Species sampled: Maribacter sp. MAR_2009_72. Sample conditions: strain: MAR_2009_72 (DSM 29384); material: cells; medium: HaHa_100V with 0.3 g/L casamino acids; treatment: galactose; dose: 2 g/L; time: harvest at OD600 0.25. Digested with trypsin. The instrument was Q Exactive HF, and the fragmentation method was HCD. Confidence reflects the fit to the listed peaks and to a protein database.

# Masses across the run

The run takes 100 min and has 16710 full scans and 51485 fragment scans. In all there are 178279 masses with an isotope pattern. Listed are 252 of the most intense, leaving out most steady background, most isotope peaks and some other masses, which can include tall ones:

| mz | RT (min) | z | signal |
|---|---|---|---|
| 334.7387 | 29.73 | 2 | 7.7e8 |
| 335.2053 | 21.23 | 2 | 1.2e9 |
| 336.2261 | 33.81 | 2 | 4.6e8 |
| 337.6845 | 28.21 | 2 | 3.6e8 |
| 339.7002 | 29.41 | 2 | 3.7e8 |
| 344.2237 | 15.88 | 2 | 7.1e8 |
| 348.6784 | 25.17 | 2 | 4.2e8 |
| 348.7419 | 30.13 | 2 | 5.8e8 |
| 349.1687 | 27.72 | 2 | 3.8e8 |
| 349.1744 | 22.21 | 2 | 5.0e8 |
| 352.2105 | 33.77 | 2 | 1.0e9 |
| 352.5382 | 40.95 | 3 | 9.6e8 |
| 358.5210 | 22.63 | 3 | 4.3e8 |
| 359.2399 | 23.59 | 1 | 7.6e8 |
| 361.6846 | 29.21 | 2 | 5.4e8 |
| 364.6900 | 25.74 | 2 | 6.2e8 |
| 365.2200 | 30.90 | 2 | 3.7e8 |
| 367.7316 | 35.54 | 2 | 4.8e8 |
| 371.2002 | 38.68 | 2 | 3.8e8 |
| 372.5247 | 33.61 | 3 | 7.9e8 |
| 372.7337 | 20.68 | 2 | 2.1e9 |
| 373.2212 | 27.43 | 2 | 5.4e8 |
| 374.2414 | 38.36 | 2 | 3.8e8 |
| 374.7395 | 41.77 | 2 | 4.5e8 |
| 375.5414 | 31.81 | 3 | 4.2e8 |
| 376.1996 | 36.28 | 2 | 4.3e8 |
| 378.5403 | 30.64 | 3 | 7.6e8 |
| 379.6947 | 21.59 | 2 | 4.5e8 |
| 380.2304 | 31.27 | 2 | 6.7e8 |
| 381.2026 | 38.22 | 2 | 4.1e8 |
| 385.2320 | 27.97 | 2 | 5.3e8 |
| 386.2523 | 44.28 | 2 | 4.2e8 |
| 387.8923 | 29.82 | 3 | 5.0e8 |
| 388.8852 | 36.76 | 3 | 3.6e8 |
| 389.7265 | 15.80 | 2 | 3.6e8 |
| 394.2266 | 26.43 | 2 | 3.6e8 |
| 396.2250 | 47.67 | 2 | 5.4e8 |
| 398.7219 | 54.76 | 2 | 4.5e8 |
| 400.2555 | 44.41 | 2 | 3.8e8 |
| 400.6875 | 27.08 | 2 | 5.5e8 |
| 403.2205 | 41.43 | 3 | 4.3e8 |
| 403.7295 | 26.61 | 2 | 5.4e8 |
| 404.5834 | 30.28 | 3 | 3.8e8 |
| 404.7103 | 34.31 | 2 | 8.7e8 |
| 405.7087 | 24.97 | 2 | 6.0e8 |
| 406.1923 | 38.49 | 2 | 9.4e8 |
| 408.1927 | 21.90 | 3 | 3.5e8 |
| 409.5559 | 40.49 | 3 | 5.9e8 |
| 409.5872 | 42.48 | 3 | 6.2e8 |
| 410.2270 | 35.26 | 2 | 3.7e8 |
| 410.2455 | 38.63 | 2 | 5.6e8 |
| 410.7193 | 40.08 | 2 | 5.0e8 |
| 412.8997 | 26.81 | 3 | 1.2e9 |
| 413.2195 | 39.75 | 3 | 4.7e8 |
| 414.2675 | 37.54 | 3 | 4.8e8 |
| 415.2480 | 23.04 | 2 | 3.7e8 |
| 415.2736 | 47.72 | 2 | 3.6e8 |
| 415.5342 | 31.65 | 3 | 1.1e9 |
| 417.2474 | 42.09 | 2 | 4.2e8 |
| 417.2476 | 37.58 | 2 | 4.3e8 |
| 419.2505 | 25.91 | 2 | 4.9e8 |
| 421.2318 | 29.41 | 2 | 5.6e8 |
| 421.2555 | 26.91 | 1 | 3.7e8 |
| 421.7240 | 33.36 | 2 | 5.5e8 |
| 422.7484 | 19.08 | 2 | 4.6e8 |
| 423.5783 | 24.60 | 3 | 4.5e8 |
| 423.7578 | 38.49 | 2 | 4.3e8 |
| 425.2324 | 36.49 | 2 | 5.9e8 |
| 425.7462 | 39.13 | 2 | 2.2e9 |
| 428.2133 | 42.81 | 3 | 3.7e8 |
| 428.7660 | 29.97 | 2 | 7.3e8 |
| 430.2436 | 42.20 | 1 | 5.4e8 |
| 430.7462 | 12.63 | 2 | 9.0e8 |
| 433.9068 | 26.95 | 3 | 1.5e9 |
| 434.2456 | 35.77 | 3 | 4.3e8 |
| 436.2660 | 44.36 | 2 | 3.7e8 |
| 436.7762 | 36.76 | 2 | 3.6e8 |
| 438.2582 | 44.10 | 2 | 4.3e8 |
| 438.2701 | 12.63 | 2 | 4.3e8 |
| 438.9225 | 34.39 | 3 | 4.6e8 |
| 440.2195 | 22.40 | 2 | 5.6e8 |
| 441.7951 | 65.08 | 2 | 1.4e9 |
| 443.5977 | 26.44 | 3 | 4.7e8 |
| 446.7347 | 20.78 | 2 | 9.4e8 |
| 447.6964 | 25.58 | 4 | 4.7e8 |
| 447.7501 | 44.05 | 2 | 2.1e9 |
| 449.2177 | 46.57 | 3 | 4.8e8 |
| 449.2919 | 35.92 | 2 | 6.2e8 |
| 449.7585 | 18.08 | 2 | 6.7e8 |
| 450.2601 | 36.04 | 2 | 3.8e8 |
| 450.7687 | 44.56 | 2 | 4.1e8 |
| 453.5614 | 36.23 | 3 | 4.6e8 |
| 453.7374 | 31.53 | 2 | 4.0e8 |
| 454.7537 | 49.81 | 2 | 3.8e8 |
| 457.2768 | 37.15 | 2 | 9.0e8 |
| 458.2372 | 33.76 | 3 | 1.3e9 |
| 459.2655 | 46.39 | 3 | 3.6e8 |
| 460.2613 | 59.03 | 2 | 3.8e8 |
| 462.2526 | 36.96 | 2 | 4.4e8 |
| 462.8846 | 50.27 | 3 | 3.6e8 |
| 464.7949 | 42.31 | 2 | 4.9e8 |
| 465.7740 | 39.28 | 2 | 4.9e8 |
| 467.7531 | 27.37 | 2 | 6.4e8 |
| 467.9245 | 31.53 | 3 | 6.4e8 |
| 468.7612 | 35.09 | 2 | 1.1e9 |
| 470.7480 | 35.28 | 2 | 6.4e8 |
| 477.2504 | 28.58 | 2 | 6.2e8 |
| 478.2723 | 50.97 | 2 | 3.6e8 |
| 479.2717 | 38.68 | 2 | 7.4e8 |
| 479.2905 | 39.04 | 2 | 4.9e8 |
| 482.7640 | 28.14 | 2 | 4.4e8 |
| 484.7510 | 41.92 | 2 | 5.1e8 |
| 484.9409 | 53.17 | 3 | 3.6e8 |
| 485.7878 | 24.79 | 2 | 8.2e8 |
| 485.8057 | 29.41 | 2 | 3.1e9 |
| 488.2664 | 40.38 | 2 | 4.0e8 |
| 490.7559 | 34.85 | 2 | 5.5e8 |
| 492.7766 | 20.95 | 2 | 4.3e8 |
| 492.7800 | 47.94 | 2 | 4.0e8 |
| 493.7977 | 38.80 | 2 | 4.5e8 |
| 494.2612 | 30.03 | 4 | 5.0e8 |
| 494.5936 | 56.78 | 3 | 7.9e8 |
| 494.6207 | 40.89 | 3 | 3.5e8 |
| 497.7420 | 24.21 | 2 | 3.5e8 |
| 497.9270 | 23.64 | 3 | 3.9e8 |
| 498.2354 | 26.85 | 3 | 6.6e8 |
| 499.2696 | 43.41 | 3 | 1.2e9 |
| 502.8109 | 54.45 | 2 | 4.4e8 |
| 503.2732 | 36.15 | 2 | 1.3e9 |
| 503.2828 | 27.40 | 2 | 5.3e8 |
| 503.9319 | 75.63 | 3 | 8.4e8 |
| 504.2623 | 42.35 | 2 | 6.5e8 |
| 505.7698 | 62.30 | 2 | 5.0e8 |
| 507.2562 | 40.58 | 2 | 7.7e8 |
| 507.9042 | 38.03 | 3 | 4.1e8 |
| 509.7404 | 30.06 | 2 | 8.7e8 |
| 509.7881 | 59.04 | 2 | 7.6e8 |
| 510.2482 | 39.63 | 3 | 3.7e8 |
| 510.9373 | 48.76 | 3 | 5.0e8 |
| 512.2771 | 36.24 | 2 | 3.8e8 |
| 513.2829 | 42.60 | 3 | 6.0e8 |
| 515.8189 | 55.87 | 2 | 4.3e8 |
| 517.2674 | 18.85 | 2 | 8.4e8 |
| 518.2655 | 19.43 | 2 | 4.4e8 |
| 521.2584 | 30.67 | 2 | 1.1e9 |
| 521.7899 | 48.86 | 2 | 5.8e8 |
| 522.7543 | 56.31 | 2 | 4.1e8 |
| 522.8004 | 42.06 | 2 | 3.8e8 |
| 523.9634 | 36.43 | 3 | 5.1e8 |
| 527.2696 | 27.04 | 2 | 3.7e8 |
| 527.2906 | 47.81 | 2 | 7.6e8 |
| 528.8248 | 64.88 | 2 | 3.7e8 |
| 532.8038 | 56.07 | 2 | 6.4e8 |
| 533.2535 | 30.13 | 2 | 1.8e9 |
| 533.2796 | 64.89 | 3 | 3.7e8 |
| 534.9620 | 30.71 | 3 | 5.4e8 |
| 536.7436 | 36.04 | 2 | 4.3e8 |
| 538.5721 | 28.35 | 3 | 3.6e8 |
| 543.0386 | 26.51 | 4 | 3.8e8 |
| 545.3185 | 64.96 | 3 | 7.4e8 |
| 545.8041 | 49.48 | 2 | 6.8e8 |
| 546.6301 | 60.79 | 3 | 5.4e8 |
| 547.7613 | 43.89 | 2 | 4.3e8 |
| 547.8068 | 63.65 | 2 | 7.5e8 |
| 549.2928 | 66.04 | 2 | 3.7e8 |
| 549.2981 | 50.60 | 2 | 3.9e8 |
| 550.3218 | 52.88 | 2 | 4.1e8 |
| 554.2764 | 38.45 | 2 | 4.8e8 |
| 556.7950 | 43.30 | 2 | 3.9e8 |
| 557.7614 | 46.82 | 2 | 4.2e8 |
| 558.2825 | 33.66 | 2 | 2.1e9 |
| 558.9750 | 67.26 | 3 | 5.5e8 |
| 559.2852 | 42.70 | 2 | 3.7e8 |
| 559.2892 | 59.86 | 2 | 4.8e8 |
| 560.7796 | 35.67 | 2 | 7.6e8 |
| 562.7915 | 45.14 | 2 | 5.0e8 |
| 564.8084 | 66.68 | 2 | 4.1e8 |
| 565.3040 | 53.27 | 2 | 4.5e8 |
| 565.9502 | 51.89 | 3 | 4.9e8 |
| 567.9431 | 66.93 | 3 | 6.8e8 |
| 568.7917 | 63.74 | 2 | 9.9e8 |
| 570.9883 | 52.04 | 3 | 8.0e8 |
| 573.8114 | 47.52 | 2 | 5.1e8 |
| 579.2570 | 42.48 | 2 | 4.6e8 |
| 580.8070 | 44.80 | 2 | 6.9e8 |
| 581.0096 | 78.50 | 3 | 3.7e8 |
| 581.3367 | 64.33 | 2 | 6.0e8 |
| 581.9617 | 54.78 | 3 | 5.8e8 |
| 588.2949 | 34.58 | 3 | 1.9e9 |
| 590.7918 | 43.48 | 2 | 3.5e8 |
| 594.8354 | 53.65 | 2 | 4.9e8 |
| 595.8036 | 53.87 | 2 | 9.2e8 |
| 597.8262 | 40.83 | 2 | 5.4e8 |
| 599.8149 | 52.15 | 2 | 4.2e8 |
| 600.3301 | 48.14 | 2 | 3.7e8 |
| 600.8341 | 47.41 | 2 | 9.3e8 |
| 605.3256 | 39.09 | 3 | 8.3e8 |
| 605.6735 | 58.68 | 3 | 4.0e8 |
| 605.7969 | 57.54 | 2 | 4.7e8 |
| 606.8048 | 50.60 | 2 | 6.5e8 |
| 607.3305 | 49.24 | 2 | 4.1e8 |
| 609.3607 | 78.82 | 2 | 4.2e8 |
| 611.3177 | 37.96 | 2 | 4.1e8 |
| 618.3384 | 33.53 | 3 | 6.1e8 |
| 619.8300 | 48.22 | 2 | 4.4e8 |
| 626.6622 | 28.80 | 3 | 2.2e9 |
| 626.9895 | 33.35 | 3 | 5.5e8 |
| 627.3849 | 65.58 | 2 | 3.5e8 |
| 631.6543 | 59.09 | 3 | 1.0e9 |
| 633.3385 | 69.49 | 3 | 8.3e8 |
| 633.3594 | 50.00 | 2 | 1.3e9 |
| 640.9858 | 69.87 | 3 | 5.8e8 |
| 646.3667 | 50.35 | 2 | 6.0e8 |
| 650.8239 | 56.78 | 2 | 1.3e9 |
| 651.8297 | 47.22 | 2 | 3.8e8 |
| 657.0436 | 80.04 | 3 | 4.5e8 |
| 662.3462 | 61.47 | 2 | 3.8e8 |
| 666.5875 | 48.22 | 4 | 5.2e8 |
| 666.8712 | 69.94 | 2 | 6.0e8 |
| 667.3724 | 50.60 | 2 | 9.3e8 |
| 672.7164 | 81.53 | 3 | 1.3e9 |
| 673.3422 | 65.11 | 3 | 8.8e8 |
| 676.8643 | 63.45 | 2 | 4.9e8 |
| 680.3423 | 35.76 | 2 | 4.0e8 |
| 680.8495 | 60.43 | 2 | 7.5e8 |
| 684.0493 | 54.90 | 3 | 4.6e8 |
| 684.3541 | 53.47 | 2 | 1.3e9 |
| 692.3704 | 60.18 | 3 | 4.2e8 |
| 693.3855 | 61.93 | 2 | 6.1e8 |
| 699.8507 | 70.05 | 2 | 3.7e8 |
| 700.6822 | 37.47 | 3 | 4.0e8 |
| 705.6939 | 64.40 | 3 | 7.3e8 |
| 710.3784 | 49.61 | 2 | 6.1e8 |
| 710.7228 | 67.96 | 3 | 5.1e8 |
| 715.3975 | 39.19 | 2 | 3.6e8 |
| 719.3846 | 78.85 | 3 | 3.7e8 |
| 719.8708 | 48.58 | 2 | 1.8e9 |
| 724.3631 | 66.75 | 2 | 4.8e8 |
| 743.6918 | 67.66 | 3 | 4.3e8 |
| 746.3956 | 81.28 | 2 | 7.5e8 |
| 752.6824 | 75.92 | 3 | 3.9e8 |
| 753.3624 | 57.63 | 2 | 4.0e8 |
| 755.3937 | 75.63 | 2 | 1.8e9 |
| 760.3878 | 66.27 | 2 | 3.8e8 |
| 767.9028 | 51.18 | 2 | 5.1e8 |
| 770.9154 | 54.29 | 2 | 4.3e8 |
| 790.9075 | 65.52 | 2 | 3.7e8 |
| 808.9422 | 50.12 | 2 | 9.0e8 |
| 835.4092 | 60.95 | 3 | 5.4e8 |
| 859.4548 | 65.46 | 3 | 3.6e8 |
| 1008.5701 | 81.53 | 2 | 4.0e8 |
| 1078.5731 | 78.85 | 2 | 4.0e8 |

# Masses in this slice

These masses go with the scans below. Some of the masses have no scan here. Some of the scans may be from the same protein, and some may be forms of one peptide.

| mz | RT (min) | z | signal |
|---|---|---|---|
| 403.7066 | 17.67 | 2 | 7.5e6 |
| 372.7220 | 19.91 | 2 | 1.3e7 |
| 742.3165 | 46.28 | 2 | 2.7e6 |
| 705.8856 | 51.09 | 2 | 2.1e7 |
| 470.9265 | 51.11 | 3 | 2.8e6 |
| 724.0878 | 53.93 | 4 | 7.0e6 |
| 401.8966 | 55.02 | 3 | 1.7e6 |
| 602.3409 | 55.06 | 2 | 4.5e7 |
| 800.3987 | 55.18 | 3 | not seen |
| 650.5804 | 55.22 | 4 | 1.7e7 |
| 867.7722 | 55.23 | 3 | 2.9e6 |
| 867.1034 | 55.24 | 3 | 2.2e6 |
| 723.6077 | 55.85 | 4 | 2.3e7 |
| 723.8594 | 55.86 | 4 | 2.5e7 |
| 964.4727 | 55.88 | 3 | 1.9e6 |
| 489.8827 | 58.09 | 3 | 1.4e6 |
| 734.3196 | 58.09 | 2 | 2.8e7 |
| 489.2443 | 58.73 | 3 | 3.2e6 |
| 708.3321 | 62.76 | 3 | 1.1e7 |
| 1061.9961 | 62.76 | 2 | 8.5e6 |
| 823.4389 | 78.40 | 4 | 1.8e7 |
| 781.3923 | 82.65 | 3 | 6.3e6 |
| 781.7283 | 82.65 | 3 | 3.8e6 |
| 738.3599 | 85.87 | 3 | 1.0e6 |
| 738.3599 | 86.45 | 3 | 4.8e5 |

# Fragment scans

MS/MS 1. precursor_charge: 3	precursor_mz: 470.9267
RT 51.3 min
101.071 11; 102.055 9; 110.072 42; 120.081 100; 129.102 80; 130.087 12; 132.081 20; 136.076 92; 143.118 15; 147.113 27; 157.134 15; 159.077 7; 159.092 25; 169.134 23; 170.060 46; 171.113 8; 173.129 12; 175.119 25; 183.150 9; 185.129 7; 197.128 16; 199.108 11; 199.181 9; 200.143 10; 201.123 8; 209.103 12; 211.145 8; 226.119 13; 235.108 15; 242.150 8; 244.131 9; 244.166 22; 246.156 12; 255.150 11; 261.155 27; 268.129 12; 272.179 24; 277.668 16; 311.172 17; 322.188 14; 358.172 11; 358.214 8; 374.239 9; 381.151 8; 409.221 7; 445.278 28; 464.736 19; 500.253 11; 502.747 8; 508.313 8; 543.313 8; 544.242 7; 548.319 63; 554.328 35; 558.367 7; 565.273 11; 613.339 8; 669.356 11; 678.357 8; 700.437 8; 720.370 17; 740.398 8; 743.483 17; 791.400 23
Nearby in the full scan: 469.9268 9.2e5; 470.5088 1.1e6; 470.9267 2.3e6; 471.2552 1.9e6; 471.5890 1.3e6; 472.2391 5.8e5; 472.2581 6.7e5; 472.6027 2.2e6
Assigned peaks:
147.113,y1 +K
244.166,y2 +P
554.328,y5 +PVN
277.668,y5(2+)
669.356,y6 +D
740.398,y7 +A
201.123,b2 +IS
508.313,b5 +LPP
129.102,y1-H2O
130.087,y1-NH3
173.129,a2
311.172,int PVN
544.242,int PPYAD
136.076,imm Y
Sequence: ISLPPYADPVNPK
Assignment confidence: good, 85%
Lower-ranked matches: ISIPPYADPVNPK [speculative, 15%]
From: a variant or close relative of Zinc carboxypeptidase (SAMN05192540_1109, A0A1H4KWK5, Maribacter dokdonensis)

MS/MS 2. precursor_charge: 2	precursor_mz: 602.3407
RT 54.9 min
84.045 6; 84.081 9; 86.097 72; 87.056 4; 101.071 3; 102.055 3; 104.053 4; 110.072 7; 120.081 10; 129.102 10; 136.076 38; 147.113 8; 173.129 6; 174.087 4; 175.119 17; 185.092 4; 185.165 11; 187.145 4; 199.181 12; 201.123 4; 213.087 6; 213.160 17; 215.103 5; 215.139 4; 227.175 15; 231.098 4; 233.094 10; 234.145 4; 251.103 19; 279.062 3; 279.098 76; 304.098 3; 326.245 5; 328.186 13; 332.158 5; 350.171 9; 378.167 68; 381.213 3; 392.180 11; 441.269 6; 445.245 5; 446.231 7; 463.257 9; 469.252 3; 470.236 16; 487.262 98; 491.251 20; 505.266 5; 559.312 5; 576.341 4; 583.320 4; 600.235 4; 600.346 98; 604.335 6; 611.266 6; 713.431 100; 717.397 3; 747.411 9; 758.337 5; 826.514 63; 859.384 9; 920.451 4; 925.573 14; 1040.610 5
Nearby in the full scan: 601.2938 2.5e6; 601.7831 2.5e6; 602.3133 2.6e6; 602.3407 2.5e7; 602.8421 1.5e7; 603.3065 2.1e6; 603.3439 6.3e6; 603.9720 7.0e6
Assigned peaks:
175.119,y1 +R
487.262,y4 +PSQ
600.346,y5 +L
713.431,y6 +I
826.514,y7 +L
1040.610,y9 +DV
279.098,b2 +YD
378.167,b3 +V
491.251,b4 +L
604.335,b5 +I
469.252,y4-H2O
470.236,y4-NH3
583.320,y5-NH3
251.103,a2
350.171,a3
463.257,a4
576.341,a5
185.092,int PS
185.165,int VL-CO
199.181,int LI-CO
213.160,int VL
215.103,int DV
227.175,int LI
326.245,int VLI
328.186,int DVL
441.269,int DVLI
84.045,imm Q-NH3
86.097,imm L/I
101.071,imm Q
136.076,imm Y
Sequence: YDVLILPSQR
Assignment confidence: good, 85%
Lower-ranked matches: YDVLIIPSQR [speculative, 15%]
From: Zinc carboxypeptidase (SAMN05192540_1109, A0A1H4KWK5, Maribacter dokdonensis)

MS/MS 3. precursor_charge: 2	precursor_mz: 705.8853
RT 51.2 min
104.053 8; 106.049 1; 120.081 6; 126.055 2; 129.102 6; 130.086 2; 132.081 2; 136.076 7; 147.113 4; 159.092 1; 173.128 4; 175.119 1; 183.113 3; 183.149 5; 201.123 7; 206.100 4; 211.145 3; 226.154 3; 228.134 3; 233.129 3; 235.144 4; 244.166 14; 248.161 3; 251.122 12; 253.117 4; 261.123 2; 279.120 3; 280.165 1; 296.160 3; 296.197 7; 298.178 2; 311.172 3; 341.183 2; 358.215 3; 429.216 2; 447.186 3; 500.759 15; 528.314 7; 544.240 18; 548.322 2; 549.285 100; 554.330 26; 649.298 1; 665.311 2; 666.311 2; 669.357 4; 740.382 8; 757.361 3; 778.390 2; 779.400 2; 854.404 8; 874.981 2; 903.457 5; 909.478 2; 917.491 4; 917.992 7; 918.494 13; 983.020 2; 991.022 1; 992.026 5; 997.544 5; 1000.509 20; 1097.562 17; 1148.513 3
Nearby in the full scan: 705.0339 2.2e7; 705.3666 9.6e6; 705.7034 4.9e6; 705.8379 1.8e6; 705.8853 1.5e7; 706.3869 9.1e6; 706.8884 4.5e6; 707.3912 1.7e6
Same neutral mass as scan 1, at another charge and at about the same time. Recurring here: that scan's b2, y1, y2, y5 and y6.
Assigned peaks:
147.113,y1 +K
244.166,y2 +P
554.330,y5 +PVN
669.357,y6 +D
903.457,y8 +YA
1000.509,y9 +P
500.759,y9(2+)
1097.562,y10 +P
549.285,y10(2+)
201.123,b2 +IS
129.102,y1-H2O
130.086,y1-NH3
226.154,y2-H2O
341.183,y3-NH3
183.113,b2-H2O
296.197,b3-H2O
173.128,a2
183.149,int LP-CO
211.145,int LP
233.129,int PY-CO
261.123,int PY
280.165,int SLP-H2O
298.178,int SLP
311.172,int PVN
429.216,int PPYA
447.186,int PYAD
544.240,int PPYAD
136.076,imm Y
Sequence: ISLPPYADPVNPK
Assignment confidence: good, 85%
Lower-ranked matches: ISIPPYADPVNPK [speculative, 15%]
From: a variant or close relative of Zinc carboxypeptidase (SAMN05192540_1109, A0A1H4KWK5, Maribacter dokdonensis)

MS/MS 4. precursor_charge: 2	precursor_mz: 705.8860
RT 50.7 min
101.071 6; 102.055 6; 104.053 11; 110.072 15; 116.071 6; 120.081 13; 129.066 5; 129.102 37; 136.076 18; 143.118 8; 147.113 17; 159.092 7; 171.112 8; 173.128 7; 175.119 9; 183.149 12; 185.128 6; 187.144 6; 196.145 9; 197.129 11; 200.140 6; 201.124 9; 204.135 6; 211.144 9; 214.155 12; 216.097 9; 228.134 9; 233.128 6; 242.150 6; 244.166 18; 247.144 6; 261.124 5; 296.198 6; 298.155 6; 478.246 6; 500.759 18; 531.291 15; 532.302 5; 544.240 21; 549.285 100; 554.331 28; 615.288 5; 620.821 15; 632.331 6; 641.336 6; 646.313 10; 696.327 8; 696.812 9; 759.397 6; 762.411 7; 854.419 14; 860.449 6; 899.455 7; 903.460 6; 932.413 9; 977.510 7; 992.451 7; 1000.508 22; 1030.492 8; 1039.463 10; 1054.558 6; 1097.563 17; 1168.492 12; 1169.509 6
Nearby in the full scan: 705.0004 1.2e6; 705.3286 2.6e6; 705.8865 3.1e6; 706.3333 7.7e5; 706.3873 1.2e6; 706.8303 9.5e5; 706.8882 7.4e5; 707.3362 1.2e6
The same neutral mass as scan 1, in a different charge state. The peaks in common include that scan's b2, y1, y2 and y5.
Assigned peaks:
147.113,y1 +K
244.166,y2 +P
554.331,y5 +PVN
903.460,y8 +YAD
1000.508,y9 +P
500.759,y9(2+)
1097.563,y10 +P
549.285,y10(2+)
201.124,b2 +IS
129.102,y1-H2O
296.198,b3-H2O
173.128,a2
544.240,int PPYAD
136.076,imm Y
Sequence: ISLPPYADPVNPK
Assignment confidence: good, 85%
Lower-ranked matches: ISIPPYADPVNPK [speculative, 15%]
From: a variant or close relative of Zinc carboxypeptidase (SAMN05192540_1109, A0A1H4KWK5, Maribacter dokdonensis)

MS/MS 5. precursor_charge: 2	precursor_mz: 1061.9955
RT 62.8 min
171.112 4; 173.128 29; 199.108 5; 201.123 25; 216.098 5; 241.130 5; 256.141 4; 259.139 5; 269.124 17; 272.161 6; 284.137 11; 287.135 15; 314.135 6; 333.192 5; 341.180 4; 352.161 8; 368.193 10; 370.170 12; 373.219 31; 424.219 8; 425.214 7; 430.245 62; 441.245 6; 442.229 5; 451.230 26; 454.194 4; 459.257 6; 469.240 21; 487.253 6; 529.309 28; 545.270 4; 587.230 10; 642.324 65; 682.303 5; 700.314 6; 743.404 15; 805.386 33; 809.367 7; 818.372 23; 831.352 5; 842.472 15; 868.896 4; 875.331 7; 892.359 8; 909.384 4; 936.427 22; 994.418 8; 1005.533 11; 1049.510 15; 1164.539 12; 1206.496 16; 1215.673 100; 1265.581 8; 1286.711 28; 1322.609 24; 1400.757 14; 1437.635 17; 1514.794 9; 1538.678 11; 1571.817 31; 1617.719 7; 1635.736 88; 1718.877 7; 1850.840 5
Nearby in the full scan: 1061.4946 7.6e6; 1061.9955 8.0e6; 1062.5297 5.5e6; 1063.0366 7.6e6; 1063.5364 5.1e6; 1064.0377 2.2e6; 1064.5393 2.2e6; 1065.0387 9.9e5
Assigned peaks:
333.192,y2 +WK
430.245,y3 +P
545.270,y4 +D
642.324,y5 +P
805.386,y6 +Y
936.427,y7 +M
1049.510,y8 +I
1164.539,y9 +D
1265.581,y10 +T
1322.609,y11 +G
1437.635,y12 +D
1538.678,y13 +T
1635.736,y14 +P
818.372,y14(2+)
868.896,y15(2+) +T
1850.840,y17 +GG
201.123,b2 +TV
272.161,b3 +A
487.253,b6 +GGT
1617.719,y14-H2O
809.367,y14-H2O(2+)
368.193,b5-H2O
469.240,b6-H2O
173.128,a2
459.257,a6
171.112,int VA
199.108,int TP
216.098,int GGT
284.137,int PW
287.135,int AGGT
314.135,int PTD
587.230,int PTDGTD
Sequence: TVAGGTPTDGTDIMYPDPWK via the M+1 peak
Assignment confidence: firm, 99%
From: Zinc carboxypeptidase (SAMN05192540_1109, A0A1H4KWK5, Maribacter dokdonensis)

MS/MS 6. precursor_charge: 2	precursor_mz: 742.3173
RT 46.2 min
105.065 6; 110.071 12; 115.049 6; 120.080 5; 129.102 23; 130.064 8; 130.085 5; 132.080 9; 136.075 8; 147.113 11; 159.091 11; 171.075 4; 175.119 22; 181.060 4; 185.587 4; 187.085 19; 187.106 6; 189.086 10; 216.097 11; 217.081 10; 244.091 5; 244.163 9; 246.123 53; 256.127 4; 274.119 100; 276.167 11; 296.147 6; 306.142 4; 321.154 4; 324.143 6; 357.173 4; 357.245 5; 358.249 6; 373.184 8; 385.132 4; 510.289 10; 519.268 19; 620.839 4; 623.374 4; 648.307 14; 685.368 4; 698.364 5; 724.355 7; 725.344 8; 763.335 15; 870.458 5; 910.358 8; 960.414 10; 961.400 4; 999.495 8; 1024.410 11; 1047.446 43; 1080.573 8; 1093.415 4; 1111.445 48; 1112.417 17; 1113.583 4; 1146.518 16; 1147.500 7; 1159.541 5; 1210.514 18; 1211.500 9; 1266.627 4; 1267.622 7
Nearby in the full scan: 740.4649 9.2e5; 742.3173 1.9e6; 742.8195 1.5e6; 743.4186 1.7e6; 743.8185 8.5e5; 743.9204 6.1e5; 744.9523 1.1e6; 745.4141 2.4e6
Assigned peaks:
175.119,y1 +R
276.167,y2 +T
519.268,y4 +GW
648.307,y5 +E
763.335,y6 +D
910.358,y7 +M(ox)
1024.410,y8 +N
1111.445,y9 +S
1210.514,y10 +V
274.119,b2 +SW
373.184,b3 +V
960.414,y8-CH4SO
1047.446,y9-CH4SO
1093.415,y9-H2O
1146.518,y10-CH4SO
246.123,a2
187.106,int VS
159.091,imm W
Sequence: SWVSNM(ox)DEGWTR
Assignment confidence: firm, 99%
From: Zinc carboxypeptidase (SAMN05192540_1109, A0A1H4KWK5, Maribacter dokdonensis)

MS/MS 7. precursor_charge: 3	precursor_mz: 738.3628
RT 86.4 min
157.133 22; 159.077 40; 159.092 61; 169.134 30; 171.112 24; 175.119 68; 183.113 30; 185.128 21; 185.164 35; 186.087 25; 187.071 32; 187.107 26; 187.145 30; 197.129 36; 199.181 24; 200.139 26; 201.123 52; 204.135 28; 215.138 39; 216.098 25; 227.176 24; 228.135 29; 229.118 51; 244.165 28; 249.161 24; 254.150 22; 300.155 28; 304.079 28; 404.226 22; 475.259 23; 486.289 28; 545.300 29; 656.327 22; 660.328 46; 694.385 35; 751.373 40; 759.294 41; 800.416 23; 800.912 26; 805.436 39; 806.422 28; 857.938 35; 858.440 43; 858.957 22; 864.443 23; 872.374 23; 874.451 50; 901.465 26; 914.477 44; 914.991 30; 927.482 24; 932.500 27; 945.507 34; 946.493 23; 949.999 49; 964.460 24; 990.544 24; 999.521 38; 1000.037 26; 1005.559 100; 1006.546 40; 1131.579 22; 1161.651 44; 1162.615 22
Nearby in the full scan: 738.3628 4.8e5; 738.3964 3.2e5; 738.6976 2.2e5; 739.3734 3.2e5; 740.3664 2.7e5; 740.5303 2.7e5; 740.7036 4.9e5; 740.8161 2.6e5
Assigned peaks:
175.119,y1 +R
545.300,y5
660.328,y6 +D
874.451,y8 +TL
945.507,y9 +A
1131.579,y10 +W
187.071,b2 +DA
927.482,y9-H2O
159.077,a2
159.092,imm W
Sequence: DAVDYMLTATWATLDLAADR via the M+1 peak
Assignment confidence: good, 90%
From: Zinc carboxypeptidase (SAMN05192540_1109, A0A1H4KWK5, Maribacter dokdonensis)

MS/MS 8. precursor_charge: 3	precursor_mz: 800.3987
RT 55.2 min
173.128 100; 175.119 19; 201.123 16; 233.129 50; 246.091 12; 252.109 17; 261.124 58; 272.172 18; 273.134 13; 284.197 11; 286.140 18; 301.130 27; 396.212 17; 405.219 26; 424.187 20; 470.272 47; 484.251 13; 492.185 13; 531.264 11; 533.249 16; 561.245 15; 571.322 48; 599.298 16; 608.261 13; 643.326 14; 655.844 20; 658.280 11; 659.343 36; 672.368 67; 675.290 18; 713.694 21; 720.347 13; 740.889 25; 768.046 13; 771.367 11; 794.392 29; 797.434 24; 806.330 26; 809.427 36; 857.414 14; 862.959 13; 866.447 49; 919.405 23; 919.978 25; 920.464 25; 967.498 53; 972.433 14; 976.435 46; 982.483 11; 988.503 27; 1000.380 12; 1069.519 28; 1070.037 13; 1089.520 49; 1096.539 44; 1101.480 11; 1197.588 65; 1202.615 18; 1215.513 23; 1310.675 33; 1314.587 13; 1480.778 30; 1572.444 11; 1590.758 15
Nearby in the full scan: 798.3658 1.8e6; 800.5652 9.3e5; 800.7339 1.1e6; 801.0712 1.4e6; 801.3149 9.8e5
Assigned peaks:
175.119,y1 +R
272.172,y2 +P
470.272,y4 +PT
571.322,y5 +T
672.368,y6 +T
809.427,y7 +H
405.219,y7(2+)
866.447,y8 +G
967.498,y9 +T
484.251,y9(2+)
1096.539,y10 +E
1197.588,y11 +T
599.298,y11(2+)
1310.675,y12 +L
655.844,y12(2+)
1480.778,y14 +GI
740.889,y14(2+)
797.434,y15(2+) +I
862.959,y16(2+) +M
919.978,y17(2+) +N
988.503,y18(2+) +H
659.343,y18(3+)
1070.037,y19(2+) +Y
713.694,y19(3+)
768.046,y20(3+) +Y
261.124,b2 +PY
424.187,b3 +Y
561.245,b4 +H
675.290,b5 +N
806.330,b6 +M
919.405,b7 +I
976.435,b8 +G
1089.520,b9 +I
1202.615,b10 +L
1590.758,b14
396.212,y7-H2O(2+)
643.326,b11-H2O(2+)
233.129,a2
533.249,a4
794.392,precursor-H2O(3+)
246.091,int NM
252.109,int HN
273.134,int YH-CO
284.197,int IGI
301.130,int YH
Sequence: PYYHNMIGILTETGHTTPTPR
Assignment confidence: firm, 99%
From: a variant or close relative of Zinc carboxypeptidase (SAMN05192540_1109, A0A1H4KWK5, Maribacter dokdonensis)

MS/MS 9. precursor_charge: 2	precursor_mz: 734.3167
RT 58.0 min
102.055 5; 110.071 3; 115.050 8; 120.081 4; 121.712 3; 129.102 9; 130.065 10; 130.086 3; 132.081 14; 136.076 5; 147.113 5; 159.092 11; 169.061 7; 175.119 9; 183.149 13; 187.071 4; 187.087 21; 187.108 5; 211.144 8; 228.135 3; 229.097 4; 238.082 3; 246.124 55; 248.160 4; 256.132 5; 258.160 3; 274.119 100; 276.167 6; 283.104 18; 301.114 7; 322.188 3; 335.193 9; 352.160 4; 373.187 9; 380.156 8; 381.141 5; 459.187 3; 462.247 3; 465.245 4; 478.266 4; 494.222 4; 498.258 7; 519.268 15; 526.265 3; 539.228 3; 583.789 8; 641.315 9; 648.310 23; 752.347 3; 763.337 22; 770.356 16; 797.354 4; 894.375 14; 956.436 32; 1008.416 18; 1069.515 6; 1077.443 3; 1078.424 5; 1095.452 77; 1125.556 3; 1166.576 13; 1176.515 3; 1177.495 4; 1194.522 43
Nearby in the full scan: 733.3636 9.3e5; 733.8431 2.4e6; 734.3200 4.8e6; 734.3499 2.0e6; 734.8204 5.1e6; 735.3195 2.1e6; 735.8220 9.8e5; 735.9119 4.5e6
Relative to scan 6, the neutral mass is about 16.00 Da lighter. Recurring here: scan 6's b2, b3, y1, y2, y4, y5 and y6. Shifted by that mass: that scan's y7 to 894.375, y8 to 1008.416, y9 to 1095.452, y10 to 1194.522.
Assigned peaks:
175.119,y1 +R
276.167,y2 +T
462.247,y3 +W
519.268,y4 +G
648.310,y5 +E
763.337,y6 +D
894.375,y7 +M
1008.416,y8 +N
1095.452,y9 +S
1194.522,y10 +V
274.119,b2 +SW
373.187,b3 +V
1077.443,y9-H2O
1078.424,y9-NH3
539.228,y9-H2O(2+)
1176.515,y10-H2O
1177.495,y10-NH3
246.124,a2
169.061,int EG-H2O
187.071,int EG
187.108,int VS
102.055,imm E
159.092,imm W
Sequence: SWVSNMDEGWTR
Assignment confidence: firm, 99%
From: Zinc carboxypeptidase (SAMN05192540_1109, A0A1H4KWK5, Maribacter dokdonensis)

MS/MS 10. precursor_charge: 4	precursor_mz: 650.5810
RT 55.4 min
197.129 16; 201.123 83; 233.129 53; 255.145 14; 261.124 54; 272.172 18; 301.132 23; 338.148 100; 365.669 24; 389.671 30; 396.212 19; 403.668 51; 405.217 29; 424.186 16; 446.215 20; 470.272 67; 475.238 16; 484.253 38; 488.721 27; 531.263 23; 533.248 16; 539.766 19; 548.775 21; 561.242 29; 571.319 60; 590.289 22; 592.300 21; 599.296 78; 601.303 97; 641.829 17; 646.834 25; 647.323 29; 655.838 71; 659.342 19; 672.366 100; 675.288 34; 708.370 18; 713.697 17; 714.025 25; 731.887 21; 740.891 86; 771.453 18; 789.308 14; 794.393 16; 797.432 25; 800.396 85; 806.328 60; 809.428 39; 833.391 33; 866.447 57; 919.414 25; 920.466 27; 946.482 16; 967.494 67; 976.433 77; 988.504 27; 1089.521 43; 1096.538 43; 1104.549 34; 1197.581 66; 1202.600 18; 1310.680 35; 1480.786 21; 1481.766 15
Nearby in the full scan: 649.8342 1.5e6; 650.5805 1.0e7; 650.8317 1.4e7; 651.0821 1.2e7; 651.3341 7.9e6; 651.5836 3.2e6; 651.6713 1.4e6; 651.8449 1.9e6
Relative to scan 8, the neutral mass is about 200.12 Da heavier. The peaks in common include that scan's y12, y12(2+), y14, y14(2+), y15(2+), y18(2+), y18(3+) and y19(3+).
Assigned peaks:
272.172,y2 +PR
470.272,y4 +PT
571.319,y5 +T
672.366,y6 +T
809.428,y7 +H
405.217,y7(2+)
866.447,y8 +G
967.494,y9 +T
484.253,y9(2+)
1096.538,y10 +E
548.775,y10(2+)
1197.581,y11 +T
599.296,y11(2+)
1310.680,y12 +L
655.838,y12(2+)
1480.786,y14 +GI
740.891,y14(2+)
797.432,y15(2+) +I
988.504,y18(2+) +HNM
659.342,y18(3+)
713.697,y19(3+) +Y
800.396,y21(3+) +PY
201.123,b2 +TV
255.145,y2-NH3
396.212,y7-H2O(2+)
539.766,y10-H2O(2+)
590.289,y11-H2O(2+)
646.834,y12-H2O(2+)
647.323,y12-NH3(2+)
731.887,y14-H2O(2+)
197.129,int VP
233.129,int PY-CO
261.124,int PY
301.132,int YH
424.186,int PYY
561.242,int PYYH
675.288,int PYYHN
806.328,int PYYHNM
714.025,y19(3+) M+1
Sequence: TVPYYHNMIGILTETGHTTPTPR
Assignment confidence: firm, 99%
From: a variant or close relative of Zinc carboxypeptidase (SAMN05192540_1109, A0A1H4KWK5, Maribacter dokdonensis)

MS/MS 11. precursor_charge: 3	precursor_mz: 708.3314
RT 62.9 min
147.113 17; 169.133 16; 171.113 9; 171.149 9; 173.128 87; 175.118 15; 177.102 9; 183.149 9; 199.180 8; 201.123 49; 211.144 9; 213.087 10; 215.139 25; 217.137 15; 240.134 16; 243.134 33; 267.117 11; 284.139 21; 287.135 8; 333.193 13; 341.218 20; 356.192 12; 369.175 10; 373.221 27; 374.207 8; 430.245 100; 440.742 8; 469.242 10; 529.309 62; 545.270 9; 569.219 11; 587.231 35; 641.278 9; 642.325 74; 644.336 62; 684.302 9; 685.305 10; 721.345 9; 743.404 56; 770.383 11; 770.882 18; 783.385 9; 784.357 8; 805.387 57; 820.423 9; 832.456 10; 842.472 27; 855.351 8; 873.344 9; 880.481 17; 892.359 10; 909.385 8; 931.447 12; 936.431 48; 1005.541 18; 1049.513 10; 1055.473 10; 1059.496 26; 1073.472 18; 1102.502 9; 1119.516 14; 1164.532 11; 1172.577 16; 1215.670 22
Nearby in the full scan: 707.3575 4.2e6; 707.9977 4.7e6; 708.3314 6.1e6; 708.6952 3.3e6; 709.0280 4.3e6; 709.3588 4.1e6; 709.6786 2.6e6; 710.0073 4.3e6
Assigned peaks:
147.113,y1 +K
333.193,y2 +W
430.245,y3 +P
545.270,y4 +D
642.325,y5 +P
805.387,y6 +Y
936.431,y7 +M
1049.513,y8 +I
1164.532,y9 +D
201.123,b2 +TV
1073.472,b12
469.242,b6-H2O
1055.473,b12-H2O
173.128,a2
287.135,int AGGT
587.231,int PTDGTD
Sequence: TVAGGTPTDGTDIMYPDPWK via the M+1 peak
Assignment confidence: firm, 99%
From: Zinc carboxypeptidase (SAMN05192540_1109, A0A1H4KWK5, Maribacter dokdonensis)

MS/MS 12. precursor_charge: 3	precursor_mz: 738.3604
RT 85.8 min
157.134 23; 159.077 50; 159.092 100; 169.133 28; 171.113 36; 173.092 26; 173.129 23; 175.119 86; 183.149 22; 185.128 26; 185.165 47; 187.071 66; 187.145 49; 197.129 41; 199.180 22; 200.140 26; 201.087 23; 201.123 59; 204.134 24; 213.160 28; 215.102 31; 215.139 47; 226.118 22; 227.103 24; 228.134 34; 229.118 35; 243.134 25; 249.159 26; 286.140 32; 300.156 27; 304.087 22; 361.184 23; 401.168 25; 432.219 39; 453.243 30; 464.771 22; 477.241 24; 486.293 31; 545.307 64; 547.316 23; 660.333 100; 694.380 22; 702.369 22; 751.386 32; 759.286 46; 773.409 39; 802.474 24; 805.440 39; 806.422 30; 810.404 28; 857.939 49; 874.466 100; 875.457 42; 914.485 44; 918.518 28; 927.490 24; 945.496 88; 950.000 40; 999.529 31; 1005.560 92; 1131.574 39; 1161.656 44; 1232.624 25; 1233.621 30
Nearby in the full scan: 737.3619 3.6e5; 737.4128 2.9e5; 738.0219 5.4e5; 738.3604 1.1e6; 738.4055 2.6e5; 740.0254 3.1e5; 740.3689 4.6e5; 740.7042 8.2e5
Assigned peaks:
175.119,y1 +R
361.184,y3 +AD
432.219,y4 +A
545.307,y5 +L
660.333,y6 +D
773.409,y7 +L
874.466,y8 +T
945.496,y9 +A
1131.574,y10 +W
1232.624,y11 +T
187.071,b2 +DA
286.140,b3 +V
401.168,b4 +D
927.490,y9-H2O
159.077,a2
300.156,int DLA
159.092,imm W
1233.621,y11 M+1
Sequence: DAVDYMLTATWATLDLAADR via the M+1 peak
Assignment confidence: firm, 99%
From: Zinc carboxypeptidase (SAMN05192540_1109, A0A1H4KWK5, Maribacter dokdonensis)

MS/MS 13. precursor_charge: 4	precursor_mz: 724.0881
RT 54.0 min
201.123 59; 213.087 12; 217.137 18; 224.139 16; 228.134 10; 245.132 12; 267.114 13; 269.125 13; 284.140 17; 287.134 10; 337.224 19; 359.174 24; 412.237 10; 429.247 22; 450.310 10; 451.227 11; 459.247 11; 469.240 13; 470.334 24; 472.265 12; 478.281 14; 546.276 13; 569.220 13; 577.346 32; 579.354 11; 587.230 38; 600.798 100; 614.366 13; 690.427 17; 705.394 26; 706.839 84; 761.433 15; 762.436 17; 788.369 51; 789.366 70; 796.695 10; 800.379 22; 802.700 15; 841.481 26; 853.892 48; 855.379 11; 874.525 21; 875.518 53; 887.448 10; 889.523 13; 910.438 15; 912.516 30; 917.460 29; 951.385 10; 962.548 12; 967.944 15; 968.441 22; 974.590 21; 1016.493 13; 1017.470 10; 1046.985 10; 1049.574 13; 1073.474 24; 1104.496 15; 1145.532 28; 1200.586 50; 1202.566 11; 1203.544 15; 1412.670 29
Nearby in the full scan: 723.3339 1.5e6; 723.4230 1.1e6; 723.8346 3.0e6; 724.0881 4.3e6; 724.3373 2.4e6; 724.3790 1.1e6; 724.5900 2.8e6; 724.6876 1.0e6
Assigned peaks:
459.247,y3 +HFR
546.276,y4 +S
789.366,y7 +GGE
917.460,y8 +K
1200.586,y10 +PW
600.798,y10(2+)
1412.670,y12 +PD
706.839,y12(2+)
788.369,y13(2+) +Y
853.892,y14(2+) +M
910.438,y15(2+) +I
967.944,y16(2+) +D
1046.985,y18(2+) +GT
1104.496,y19(2+) +D
1203.544,y21(2+) +PT
802.700,y21(3+)
201.123,b2 +TV
800.379,b9
1073.474,b12 +GTD
469.240,b6-H2O
213.087,int PD
217.137,int IM-CO
228.134,int VAG
245.132,int IM
284.140,int PW
287.134,int AGGT
412.237,int PWK
587.230,int PTDGTD
968.441,y16(2+) M+1
Sequence: TVAGGTPTDGTDIMYPDPWKGGESHFR via the M+1 peak
Assignment confidence: firm, 99%
From: Zinc carboxypeptidase (SAMN05192540_1109, A0A1H4KWK5, Maribacter dokdonensis)

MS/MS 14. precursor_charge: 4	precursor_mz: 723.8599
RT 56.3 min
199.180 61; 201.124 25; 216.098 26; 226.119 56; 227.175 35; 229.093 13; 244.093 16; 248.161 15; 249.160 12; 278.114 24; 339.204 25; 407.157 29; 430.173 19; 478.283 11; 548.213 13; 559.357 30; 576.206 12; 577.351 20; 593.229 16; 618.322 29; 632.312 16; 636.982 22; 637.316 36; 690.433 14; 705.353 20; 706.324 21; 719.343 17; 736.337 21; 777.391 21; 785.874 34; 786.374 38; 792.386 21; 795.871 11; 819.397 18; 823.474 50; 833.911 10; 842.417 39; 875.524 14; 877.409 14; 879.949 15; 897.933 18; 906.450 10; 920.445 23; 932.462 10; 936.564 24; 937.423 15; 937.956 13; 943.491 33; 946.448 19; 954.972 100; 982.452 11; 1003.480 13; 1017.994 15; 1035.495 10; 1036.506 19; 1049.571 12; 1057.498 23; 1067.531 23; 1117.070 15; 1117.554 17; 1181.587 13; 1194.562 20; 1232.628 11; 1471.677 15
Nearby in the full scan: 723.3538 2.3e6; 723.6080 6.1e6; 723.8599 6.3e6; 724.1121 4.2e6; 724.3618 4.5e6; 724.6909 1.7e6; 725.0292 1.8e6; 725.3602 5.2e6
Assigned peaks:
248.161,y2 +TK
618.322,y5 +PSW
705.353,y6 +S
792.386,y7 +S
920.445,y8 +Q
1057.498,y9 +H
1194.562,y10 +H
1471.677,y12 +YN
736.337,y12(2+)
785.874,y13(2+) +V
842.417,y14(2+) +I
906.450,y15(2+) +Q
954.972,y16(2+) +P
636.982,y16(3+)
1036.506,y17(2+) +Y
227.175,b2 +IL
819.397,b6
982.452,b7 +Y
833.911,y14-NH3(2+)
897.933,y15-NH3(2+)
946.448,y16-NH3(2+)
199.180,a2
216.098,int QS
226.119,int PQ
244.093,int NE
278.114,int YN
339.204,int PQI
407.157,int YNE
430.173,int NEW
637.316,y16(3+) M+1
786.374,y13(2+) M+1
Sequence: ILYNEWYPQIVYNHHQSSPSWTK via the M+2 peak
Assignment confidence: firm, 99%
From: Zinc carboxypeptidase (SAMN05192540_1109, A0A1H4KWK5, Maribacter dokdonensis)

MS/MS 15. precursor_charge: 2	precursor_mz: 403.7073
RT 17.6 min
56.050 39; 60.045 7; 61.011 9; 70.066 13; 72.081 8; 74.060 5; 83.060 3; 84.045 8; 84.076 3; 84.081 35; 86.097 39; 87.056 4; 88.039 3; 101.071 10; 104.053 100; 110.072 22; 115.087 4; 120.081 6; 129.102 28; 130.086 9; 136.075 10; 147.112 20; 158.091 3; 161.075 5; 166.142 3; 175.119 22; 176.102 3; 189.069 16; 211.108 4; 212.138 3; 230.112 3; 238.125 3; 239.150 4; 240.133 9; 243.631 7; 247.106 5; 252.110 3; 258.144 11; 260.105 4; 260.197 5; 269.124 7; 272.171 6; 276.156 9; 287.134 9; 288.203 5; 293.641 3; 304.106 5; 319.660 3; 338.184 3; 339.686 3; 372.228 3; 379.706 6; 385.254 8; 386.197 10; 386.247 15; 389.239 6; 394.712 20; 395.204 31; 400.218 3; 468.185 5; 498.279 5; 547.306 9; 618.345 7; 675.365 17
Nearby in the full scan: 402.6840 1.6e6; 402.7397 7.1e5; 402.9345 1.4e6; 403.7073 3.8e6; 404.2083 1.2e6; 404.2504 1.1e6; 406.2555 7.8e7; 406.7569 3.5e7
Assigned peaks:
147.112,y1 +K
276.156,y2 +E
389.239,y3 +I
547.306,y5 +SA
618.345,y6 +A
675.365,y7 +G
338.184,y7(2+)
189.069,b2 +MG
260.105,b3 +A
129.102,y1-H2O
130.086,y1-NH3
258.144,y2-H2O
161.075,a2
230.112,int ASA
287.134,int GASA
60.045,imm S
84.045,imm E-H2O
84.081,imm K-NH3
86.097,imm L/I
104.053,imm M
Sequence: MGASAIEK
Assignment confidence: firm, 99%
From: Zinc carboxypeptidase (SAMN05192540_1109, A0A1H4KWK5, Maribacter dokdonensis)

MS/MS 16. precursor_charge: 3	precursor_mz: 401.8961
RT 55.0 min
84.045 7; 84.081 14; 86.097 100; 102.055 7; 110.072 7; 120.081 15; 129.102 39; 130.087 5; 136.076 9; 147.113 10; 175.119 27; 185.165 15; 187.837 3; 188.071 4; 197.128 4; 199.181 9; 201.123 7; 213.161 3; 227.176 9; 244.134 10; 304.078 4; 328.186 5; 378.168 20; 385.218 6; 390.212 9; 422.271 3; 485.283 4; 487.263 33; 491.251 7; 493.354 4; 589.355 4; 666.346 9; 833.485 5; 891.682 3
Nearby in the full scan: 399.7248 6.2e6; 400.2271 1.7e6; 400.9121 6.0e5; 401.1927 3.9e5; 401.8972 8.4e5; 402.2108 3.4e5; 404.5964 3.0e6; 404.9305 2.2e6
Same neutral mass as scan 2, in a different charge state and at about the same time. Shared peaks include scan 2's b3, b4, y1 and y4.
Assigned peaks:
175.119,y1 +R
390.212,y3 +SQ
487.263,y4 +P
244.134,y4(2+)
378.168,b3 +YDV
491.251,b4 +L
185.165,int VL-CO
199.181,int LI-CO
213.161,int VL
227.176,int LI
328.186,int DVL
84.045,imm Q-NH3
86.097,imm L/I
136.076,imm Y
Sequence: YDVLILPSQR
Assignment confidence: fair, 80%
Lower-ranked matches: YDVLIIPSQR [speculative, 15%]
From: Zinc carboxypeptidase (SAMN05192540_1109, A0A1H4KWK5, Maribacter dokdonensis)

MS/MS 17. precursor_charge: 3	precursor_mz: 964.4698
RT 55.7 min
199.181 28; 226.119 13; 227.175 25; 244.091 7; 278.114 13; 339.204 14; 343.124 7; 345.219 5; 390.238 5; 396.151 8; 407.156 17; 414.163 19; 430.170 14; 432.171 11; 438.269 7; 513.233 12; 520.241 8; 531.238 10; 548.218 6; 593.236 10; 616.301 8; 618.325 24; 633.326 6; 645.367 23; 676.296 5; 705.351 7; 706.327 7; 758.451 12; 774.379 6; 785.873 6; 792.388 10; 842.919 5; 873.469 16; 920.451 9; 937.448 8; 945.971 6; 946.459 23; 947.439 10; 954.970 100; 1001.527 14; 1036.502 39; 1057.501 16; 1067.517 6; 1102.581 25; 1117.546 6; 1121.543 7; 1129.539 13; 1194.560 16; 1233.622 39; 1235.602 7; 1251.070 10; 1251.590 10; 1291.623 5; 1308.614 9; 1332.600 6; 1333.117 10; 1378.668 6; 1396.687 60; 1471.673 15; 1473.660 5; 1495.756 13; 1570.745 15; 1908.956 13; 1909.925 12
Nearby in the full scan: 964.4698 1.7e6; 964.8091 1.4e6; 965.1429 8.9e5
Assigned peaks:
618.325,y5
705.351,y6 +S
792.388,y7 +S
920.451,y8 +Q
1057.501,y9 +H
1194.560,y10 +H
1308.614,y11 +N
1471.673,y12 +Y
1570.745,y13 +V
785.873,y13(2+)
1908.956,y16 +PQI
954.970,y16(2+)
1036.502,y17(2+) +Y
1129.539,y18(2+) +W
1251.070,y20(2+) +NE
1332.600,y21(2+) +Y
227.175,b2 +IL
390.238,b3 +Y
633.326,b5 +NE
774.379,y7-H2O
520.241,y9-H2O(2+)
945.971,y16-H2O(2+)
946.459,y16-NH3(2+)
616.301,b5-NH3
199.181,a2
226.119,int PQ
244.091,int NE
278.114,int YN
339.204,int PQI
407.156,int YNE
430.170,int NEW
438.269,int PQIV
593.236,int YNEW
Sequence: ILYNEWYPQIVYNHHQSSPSWTK via the M+1 peak
Assignment confidence: firm, 98%
From: Zinc carboxypeptidase (SAMN05192540_1109, A0A1H4KWK5, Maribacter dokdonensis)

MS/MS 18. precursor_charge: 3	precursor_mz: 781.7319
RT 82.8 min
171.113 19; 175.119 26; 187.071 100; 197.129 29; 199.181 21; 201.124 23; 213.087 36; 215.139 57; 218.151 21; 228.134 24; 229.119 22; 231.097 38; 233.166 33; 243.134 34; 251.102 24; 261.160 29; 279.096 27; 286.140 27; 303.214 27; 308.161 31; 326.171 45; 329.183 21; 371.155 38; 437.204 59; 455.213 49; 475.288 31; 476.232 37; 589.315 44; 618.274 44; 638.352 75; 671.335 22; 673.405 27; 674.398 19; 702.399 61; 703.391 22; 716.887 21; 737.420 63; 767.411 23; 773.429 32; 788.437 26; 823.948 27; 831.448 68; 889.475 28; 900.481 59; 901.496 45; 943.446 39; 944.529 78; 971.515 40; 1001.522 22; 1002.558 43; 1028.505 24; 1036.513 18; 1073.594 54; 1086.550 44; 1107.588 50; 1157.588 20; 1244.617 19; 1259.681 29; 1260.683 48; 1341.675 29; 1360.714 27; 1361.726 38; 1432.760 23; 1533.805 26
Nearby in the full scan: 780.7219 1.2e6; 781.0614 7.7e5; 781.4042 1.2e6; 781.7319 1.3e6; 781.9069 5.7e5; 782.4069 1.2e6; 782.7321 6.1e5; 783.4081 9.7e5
Assigned peaks:
303.214,y2 +RK
673.405,y6
788.437,y7 +D
901.496,y8 +L
1002.558,y9 +T
1073.594,y10 +A
1259.681,y11 +W
1360.714,y12 +T
187.071,b2 +DA
286.140,b3 +V
1260.683,y11 M+1
1361.726,y12 M+1
Sequence: DAVDYMLTATWATLDLAADRK via the M+3 peak
Assignment confidence: firm, 99%
From: Zinc carboxypeptidase (SAMN05192540_1109, A0A1H4KWK5, Maribacter dokdonensis)
Probably mixed in: LFEAQLALDPSADAYVYGGTLK [z=3] - b2 261.160, y5 475.288, y6 638.352, y7 737.420, y8 900.481, y9 971.515, y10 1086.550, y11 1157.588, y12 1244.617, y13 1341.675

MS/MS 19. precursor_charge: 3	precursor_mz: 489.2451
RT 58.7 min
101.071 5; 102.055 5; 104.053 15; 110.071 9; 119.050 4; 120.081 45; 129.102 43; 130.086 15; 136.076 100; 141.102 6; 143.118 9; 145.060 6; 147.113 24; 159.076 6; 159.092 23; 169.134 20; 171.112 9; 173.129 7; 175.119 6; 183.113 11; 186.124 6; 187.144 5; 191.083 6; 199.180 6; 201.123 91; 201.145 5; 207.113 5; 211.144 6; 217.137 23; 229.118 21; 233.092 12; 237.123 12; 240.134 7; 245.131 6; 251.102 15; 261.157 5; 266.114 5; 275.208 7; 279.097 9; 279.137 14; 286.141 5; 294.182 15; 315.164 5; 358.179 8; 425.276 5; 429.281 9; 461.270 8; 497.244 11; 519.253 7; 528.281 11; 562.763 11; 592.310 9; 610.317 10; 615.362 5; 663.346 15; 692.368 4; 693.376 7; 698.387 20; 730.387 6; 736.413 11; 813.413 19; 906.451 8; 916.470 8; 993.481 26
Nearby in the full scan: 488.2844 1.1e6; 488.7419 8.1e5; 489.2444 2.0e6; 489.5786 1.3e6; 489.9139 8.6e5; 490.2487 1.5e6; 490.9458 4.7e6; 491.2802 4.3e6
Assigned peaks:
147.113,y1 +K
275.208,y2 +K
461.270,y4 +GE
592.310,y5 +M
663.346,y6 +A
906.451,y8 +GW
993.481,y9 +S
497.244,y9(2+)
562.763,y10(2+) +M
229.118,b2 +DL
129.102,y1-H2O
130.086,y1-NH3
201.123,a2
315.164,int GEK
102.055,imm E
104.053,imm M
159.092,imm W
Sequence: DLLMSGWAMGEKK
Assignment confidence: firm, 99%
From: Zinc carboxypeptidase (SAMN05192540_1109, A0A1H4KWK5, Maribacter dokdonensis)

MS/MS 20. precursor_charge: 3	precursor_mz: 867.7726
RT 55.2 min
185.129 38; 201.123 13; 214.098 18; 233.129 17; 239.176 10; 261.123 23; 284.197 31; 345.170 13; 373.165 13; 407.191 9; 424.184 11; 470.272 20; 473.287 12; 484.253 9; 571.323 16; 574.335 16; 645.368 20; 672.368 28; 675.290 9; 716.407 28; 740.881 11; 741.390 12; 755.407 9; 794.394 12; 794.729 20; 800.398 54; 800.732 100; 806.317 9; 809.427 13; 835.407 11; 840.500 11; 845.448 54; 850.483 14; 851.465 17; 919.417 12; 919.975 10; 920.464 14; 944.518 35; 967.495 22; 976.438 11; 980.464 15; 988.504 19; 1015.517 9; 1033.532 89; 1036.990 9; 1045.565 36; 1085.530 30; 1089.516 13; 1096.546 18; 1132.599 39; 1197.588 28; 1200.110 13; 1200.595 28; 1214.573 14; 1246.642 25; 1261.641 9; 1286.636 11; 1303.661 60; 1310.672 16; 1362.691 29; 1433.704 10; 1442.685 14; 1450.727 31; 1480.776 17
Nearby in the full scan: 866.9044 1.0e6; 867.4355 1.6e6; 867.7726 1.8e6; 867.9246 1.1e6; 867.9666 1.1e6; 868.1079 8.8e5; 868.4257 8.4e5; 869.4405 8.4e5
Assigned peaks:
470.272,y4
571.323,y5 +T
672.368,y6 +T
809.427,y7 +H
967.495,y9 +TG
484.253,y9(2+)
1096.546,y10 +E
1197.588,y11 +T
1310.672,y12 +L
1480.776,y14 +GI
919.975,y17(2+) +NMI
988.504,y18(2+) +H
800.398,y21(3+) +PYY
201.123,b2 +TV
800.732,y21(3+) M+1
Sequence: TVPYYHNMIGILTETGHTTPTPR via the M+2 peak
Assignment confidence: firm, 99%
From: a variant or close relative of Zinc carboxypeptidase (SAMN05192540_1109, A0A1H4KWK5, Maribacter dokdonensis)

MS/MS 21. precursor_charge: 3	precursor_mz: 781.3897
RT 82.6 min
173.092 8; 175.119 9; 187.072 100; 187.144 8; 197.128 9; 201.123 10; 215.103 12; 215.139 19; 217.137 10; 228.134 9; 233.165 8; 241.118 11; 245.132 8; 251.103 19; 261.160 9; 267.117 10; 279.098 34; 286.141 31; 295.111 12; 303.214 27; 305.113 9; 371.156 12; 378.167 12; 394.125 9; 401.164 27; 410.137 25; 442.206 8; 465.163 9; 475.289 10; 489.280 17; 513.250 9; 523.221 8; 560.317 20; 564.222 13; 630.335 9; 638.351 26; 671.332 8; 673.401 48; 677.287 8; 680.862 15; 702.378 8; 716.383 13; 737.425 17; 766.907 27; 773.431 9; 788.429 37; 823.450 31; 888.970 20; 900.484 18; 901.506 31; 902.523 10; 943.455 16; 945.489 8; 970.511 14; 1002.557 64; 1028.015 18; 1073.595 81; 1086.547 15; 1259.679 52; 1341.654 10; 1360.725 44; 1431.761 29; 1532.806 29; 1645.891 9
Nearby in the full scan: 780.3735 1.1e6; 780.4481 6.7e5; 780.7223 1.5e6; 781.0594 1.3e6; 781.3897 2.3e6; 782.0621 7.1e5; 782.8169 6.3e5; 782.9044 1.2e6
Assigned peaks:
303.214,y2 +RK
489.280,y4 +AD
560.317,y5 +A
673.401,y6 +L
788.429,y7 +D
901.506,y8 +L
1002.557,y9 +T
1073.595,y10 +A
1259.679,y11 +W
630.335,y11(2+)
1360.725,y12 +T
680.862,y12(2+)
1431.761,y13 +A
716.383,y13(2+)
1532.806,y14 +T
766.907,y14(2+)
1645.891,y15 +L
823.450,y15(2+)
888.970,y16(2+) +M
970.511,y17(2+) +Y
1028.015,y18(2+) +D
187.072,b2 +DA
286.141,b3 +V
401.164,b4 +D
173.092,int TA
187.144,int LT-CO
197.128,int LT-H2O
215.103,int VD
215.139,int LT
217.137,int ML-CO
245.132,int ML
251.103,int DY-CO
267.117,int YM-CO
279.098,int DY
295.111,int YM
378.167,int VDY
410.137,int DYM
523.221,int DYML
Sequence: DAVDYMLTATWATLDLAADRK via the M+2 peak
Assignment confidence: firm, 99%
From: Zinc carboxypeptidase (SAMN05192540_1109, A0A1H4KWK5, Maribacter dokdonensis)

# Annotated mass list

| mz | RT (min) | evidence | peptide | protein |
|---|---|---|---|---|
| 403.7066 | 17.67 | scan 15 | MGASAIEK | Zinc carboxypeptidase (A0A1H4KWK5) |
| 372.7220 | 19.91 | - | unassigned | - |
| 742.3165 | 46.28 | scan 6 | SWVSNM(ox)DEGWTR | Zinc carboxypeptidase (A0A1H4KWK5) |
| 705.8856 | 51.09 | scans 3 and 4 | ISLPPYADPVNPK | a variant or close relative of Zinc carboxypeptidase (A0A1H4KWK5) |
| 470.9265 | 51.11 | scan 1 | ISLPPYADPVNPK | a variant or close relative of Zinc carboxypeptidase (A0A1H4KWK5) |
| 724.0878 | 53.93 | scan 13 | TVAGGTPTDGTDIMYPDPWKGGESHFR via the M+1 peak | Zinc carboxypeptidase (A0A1H4KWK5) |
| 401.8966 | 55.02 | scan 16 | YDVLILPSQR (I or L uncertain) | Zinc carboxypeptidase (A0A1H4KWK5) |
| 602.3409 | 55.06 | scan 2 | YDVLILPSQR | Zinc carboxypeptidase (A0A1H4KWK5) |
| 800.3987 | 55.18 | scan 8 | PYYHNMIGILTETGHTTPTPR | a variant or close relative of Zinc carboxypeptidase (A0A1H4KWK5) |
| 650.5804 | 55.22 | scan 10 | TVPYYHNMIGILTETGHTTPTPR | a variant or close relative of Zinc carboxypeptidase (A0A1H4KWK5) |
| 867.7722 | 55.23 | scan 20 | TVPYYHNMIGILTETGHTTPTPR via the M+2 peak | a variant or close relative of Zinc carboxypeptidase (A0A1H4KWK5) |
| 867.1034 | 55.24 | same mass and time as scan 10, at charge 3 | TVPYYHNMIGILTETGHTTPTPR | a variant or close relative of Zinc carboxypeptidase (A0A1H4KWK5) |
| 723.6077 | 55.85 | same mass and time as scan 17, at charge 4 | ILYNEWYPQIVYNHHQSSPSWTK via the M+1 peak | Zinc carboxypeptidase (A0A1H4KWK5) |
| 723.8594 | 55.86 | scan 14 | ILYNEWYPQIVYNHHQSSPSWTK via the M+2 peak | Zinc carboxypeptidase (A0A1H4KWK5) |
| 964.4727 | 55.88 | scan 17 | ILYNEWYPQIVYNHHQSSPSWTK via the M+1 peak | Zinc carboxypeptidase (A0A1H4KWK5) |
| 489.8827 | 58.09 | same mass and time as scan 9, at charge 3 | SWVSNMDEGWTR | Zinc carboxypeptidase (A0A1H4KWK5) |
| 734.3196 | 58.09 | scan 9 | SWVSNMDEGWTR | Zinc carboxypeptidase (A0A1H4KWK5) |
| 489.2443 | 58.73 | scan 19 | DLLMSGWAMGEKK | Zinc carboxypeptidase (A0A1H4KWK5) |
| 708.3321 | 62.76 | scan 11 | TVAGGTPTDGTDIMYPDPWK via the M+1 peak | Zinc carboxypeptidase (A0A1H4KWK5) |
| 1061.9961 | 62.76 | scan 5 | TVAGGTPTDGTDIMYPDPWK via the M+1 peak | Zinc carboxypeptidase (A0A1H4KWK5) |
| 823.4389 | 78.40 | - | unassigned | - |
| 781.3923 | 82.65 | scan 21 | DAVDYMLTATWATLDLAADRK via the M+2 peak | Zinc carboxypeptidase (A0A1H4KWK5) |
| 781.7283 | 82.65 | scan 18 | DAVDYMLTATWATLDLAADRK via the M+3 peak | Zinc carboxypeptidase (A0A1H4KWK5) |
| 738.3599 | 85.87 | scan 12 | DAVDYMLTATWATLDLAADR via the M+1 peak | Zinc carboxypeptidase (A0A1H4KWK5) |
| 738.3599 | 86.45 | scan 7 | DAVDYMLTATWATLDLAADR via the M+1 peak | Zinc carboxypeptidase (A0A1H4KWK5) |

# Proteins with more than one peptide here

- Scans 1, 2, 3, 4, 5, 6, 7, 8, 9, 10, 11, 12, 13, 14, 15, 16, 17, 18, 19, 20 and 21: 12 peptides of Zinc carboxypeptidase (SAMN05192540_1109, A0A1H4KWK5, Maribacter dokdonensis) or of its close relatives.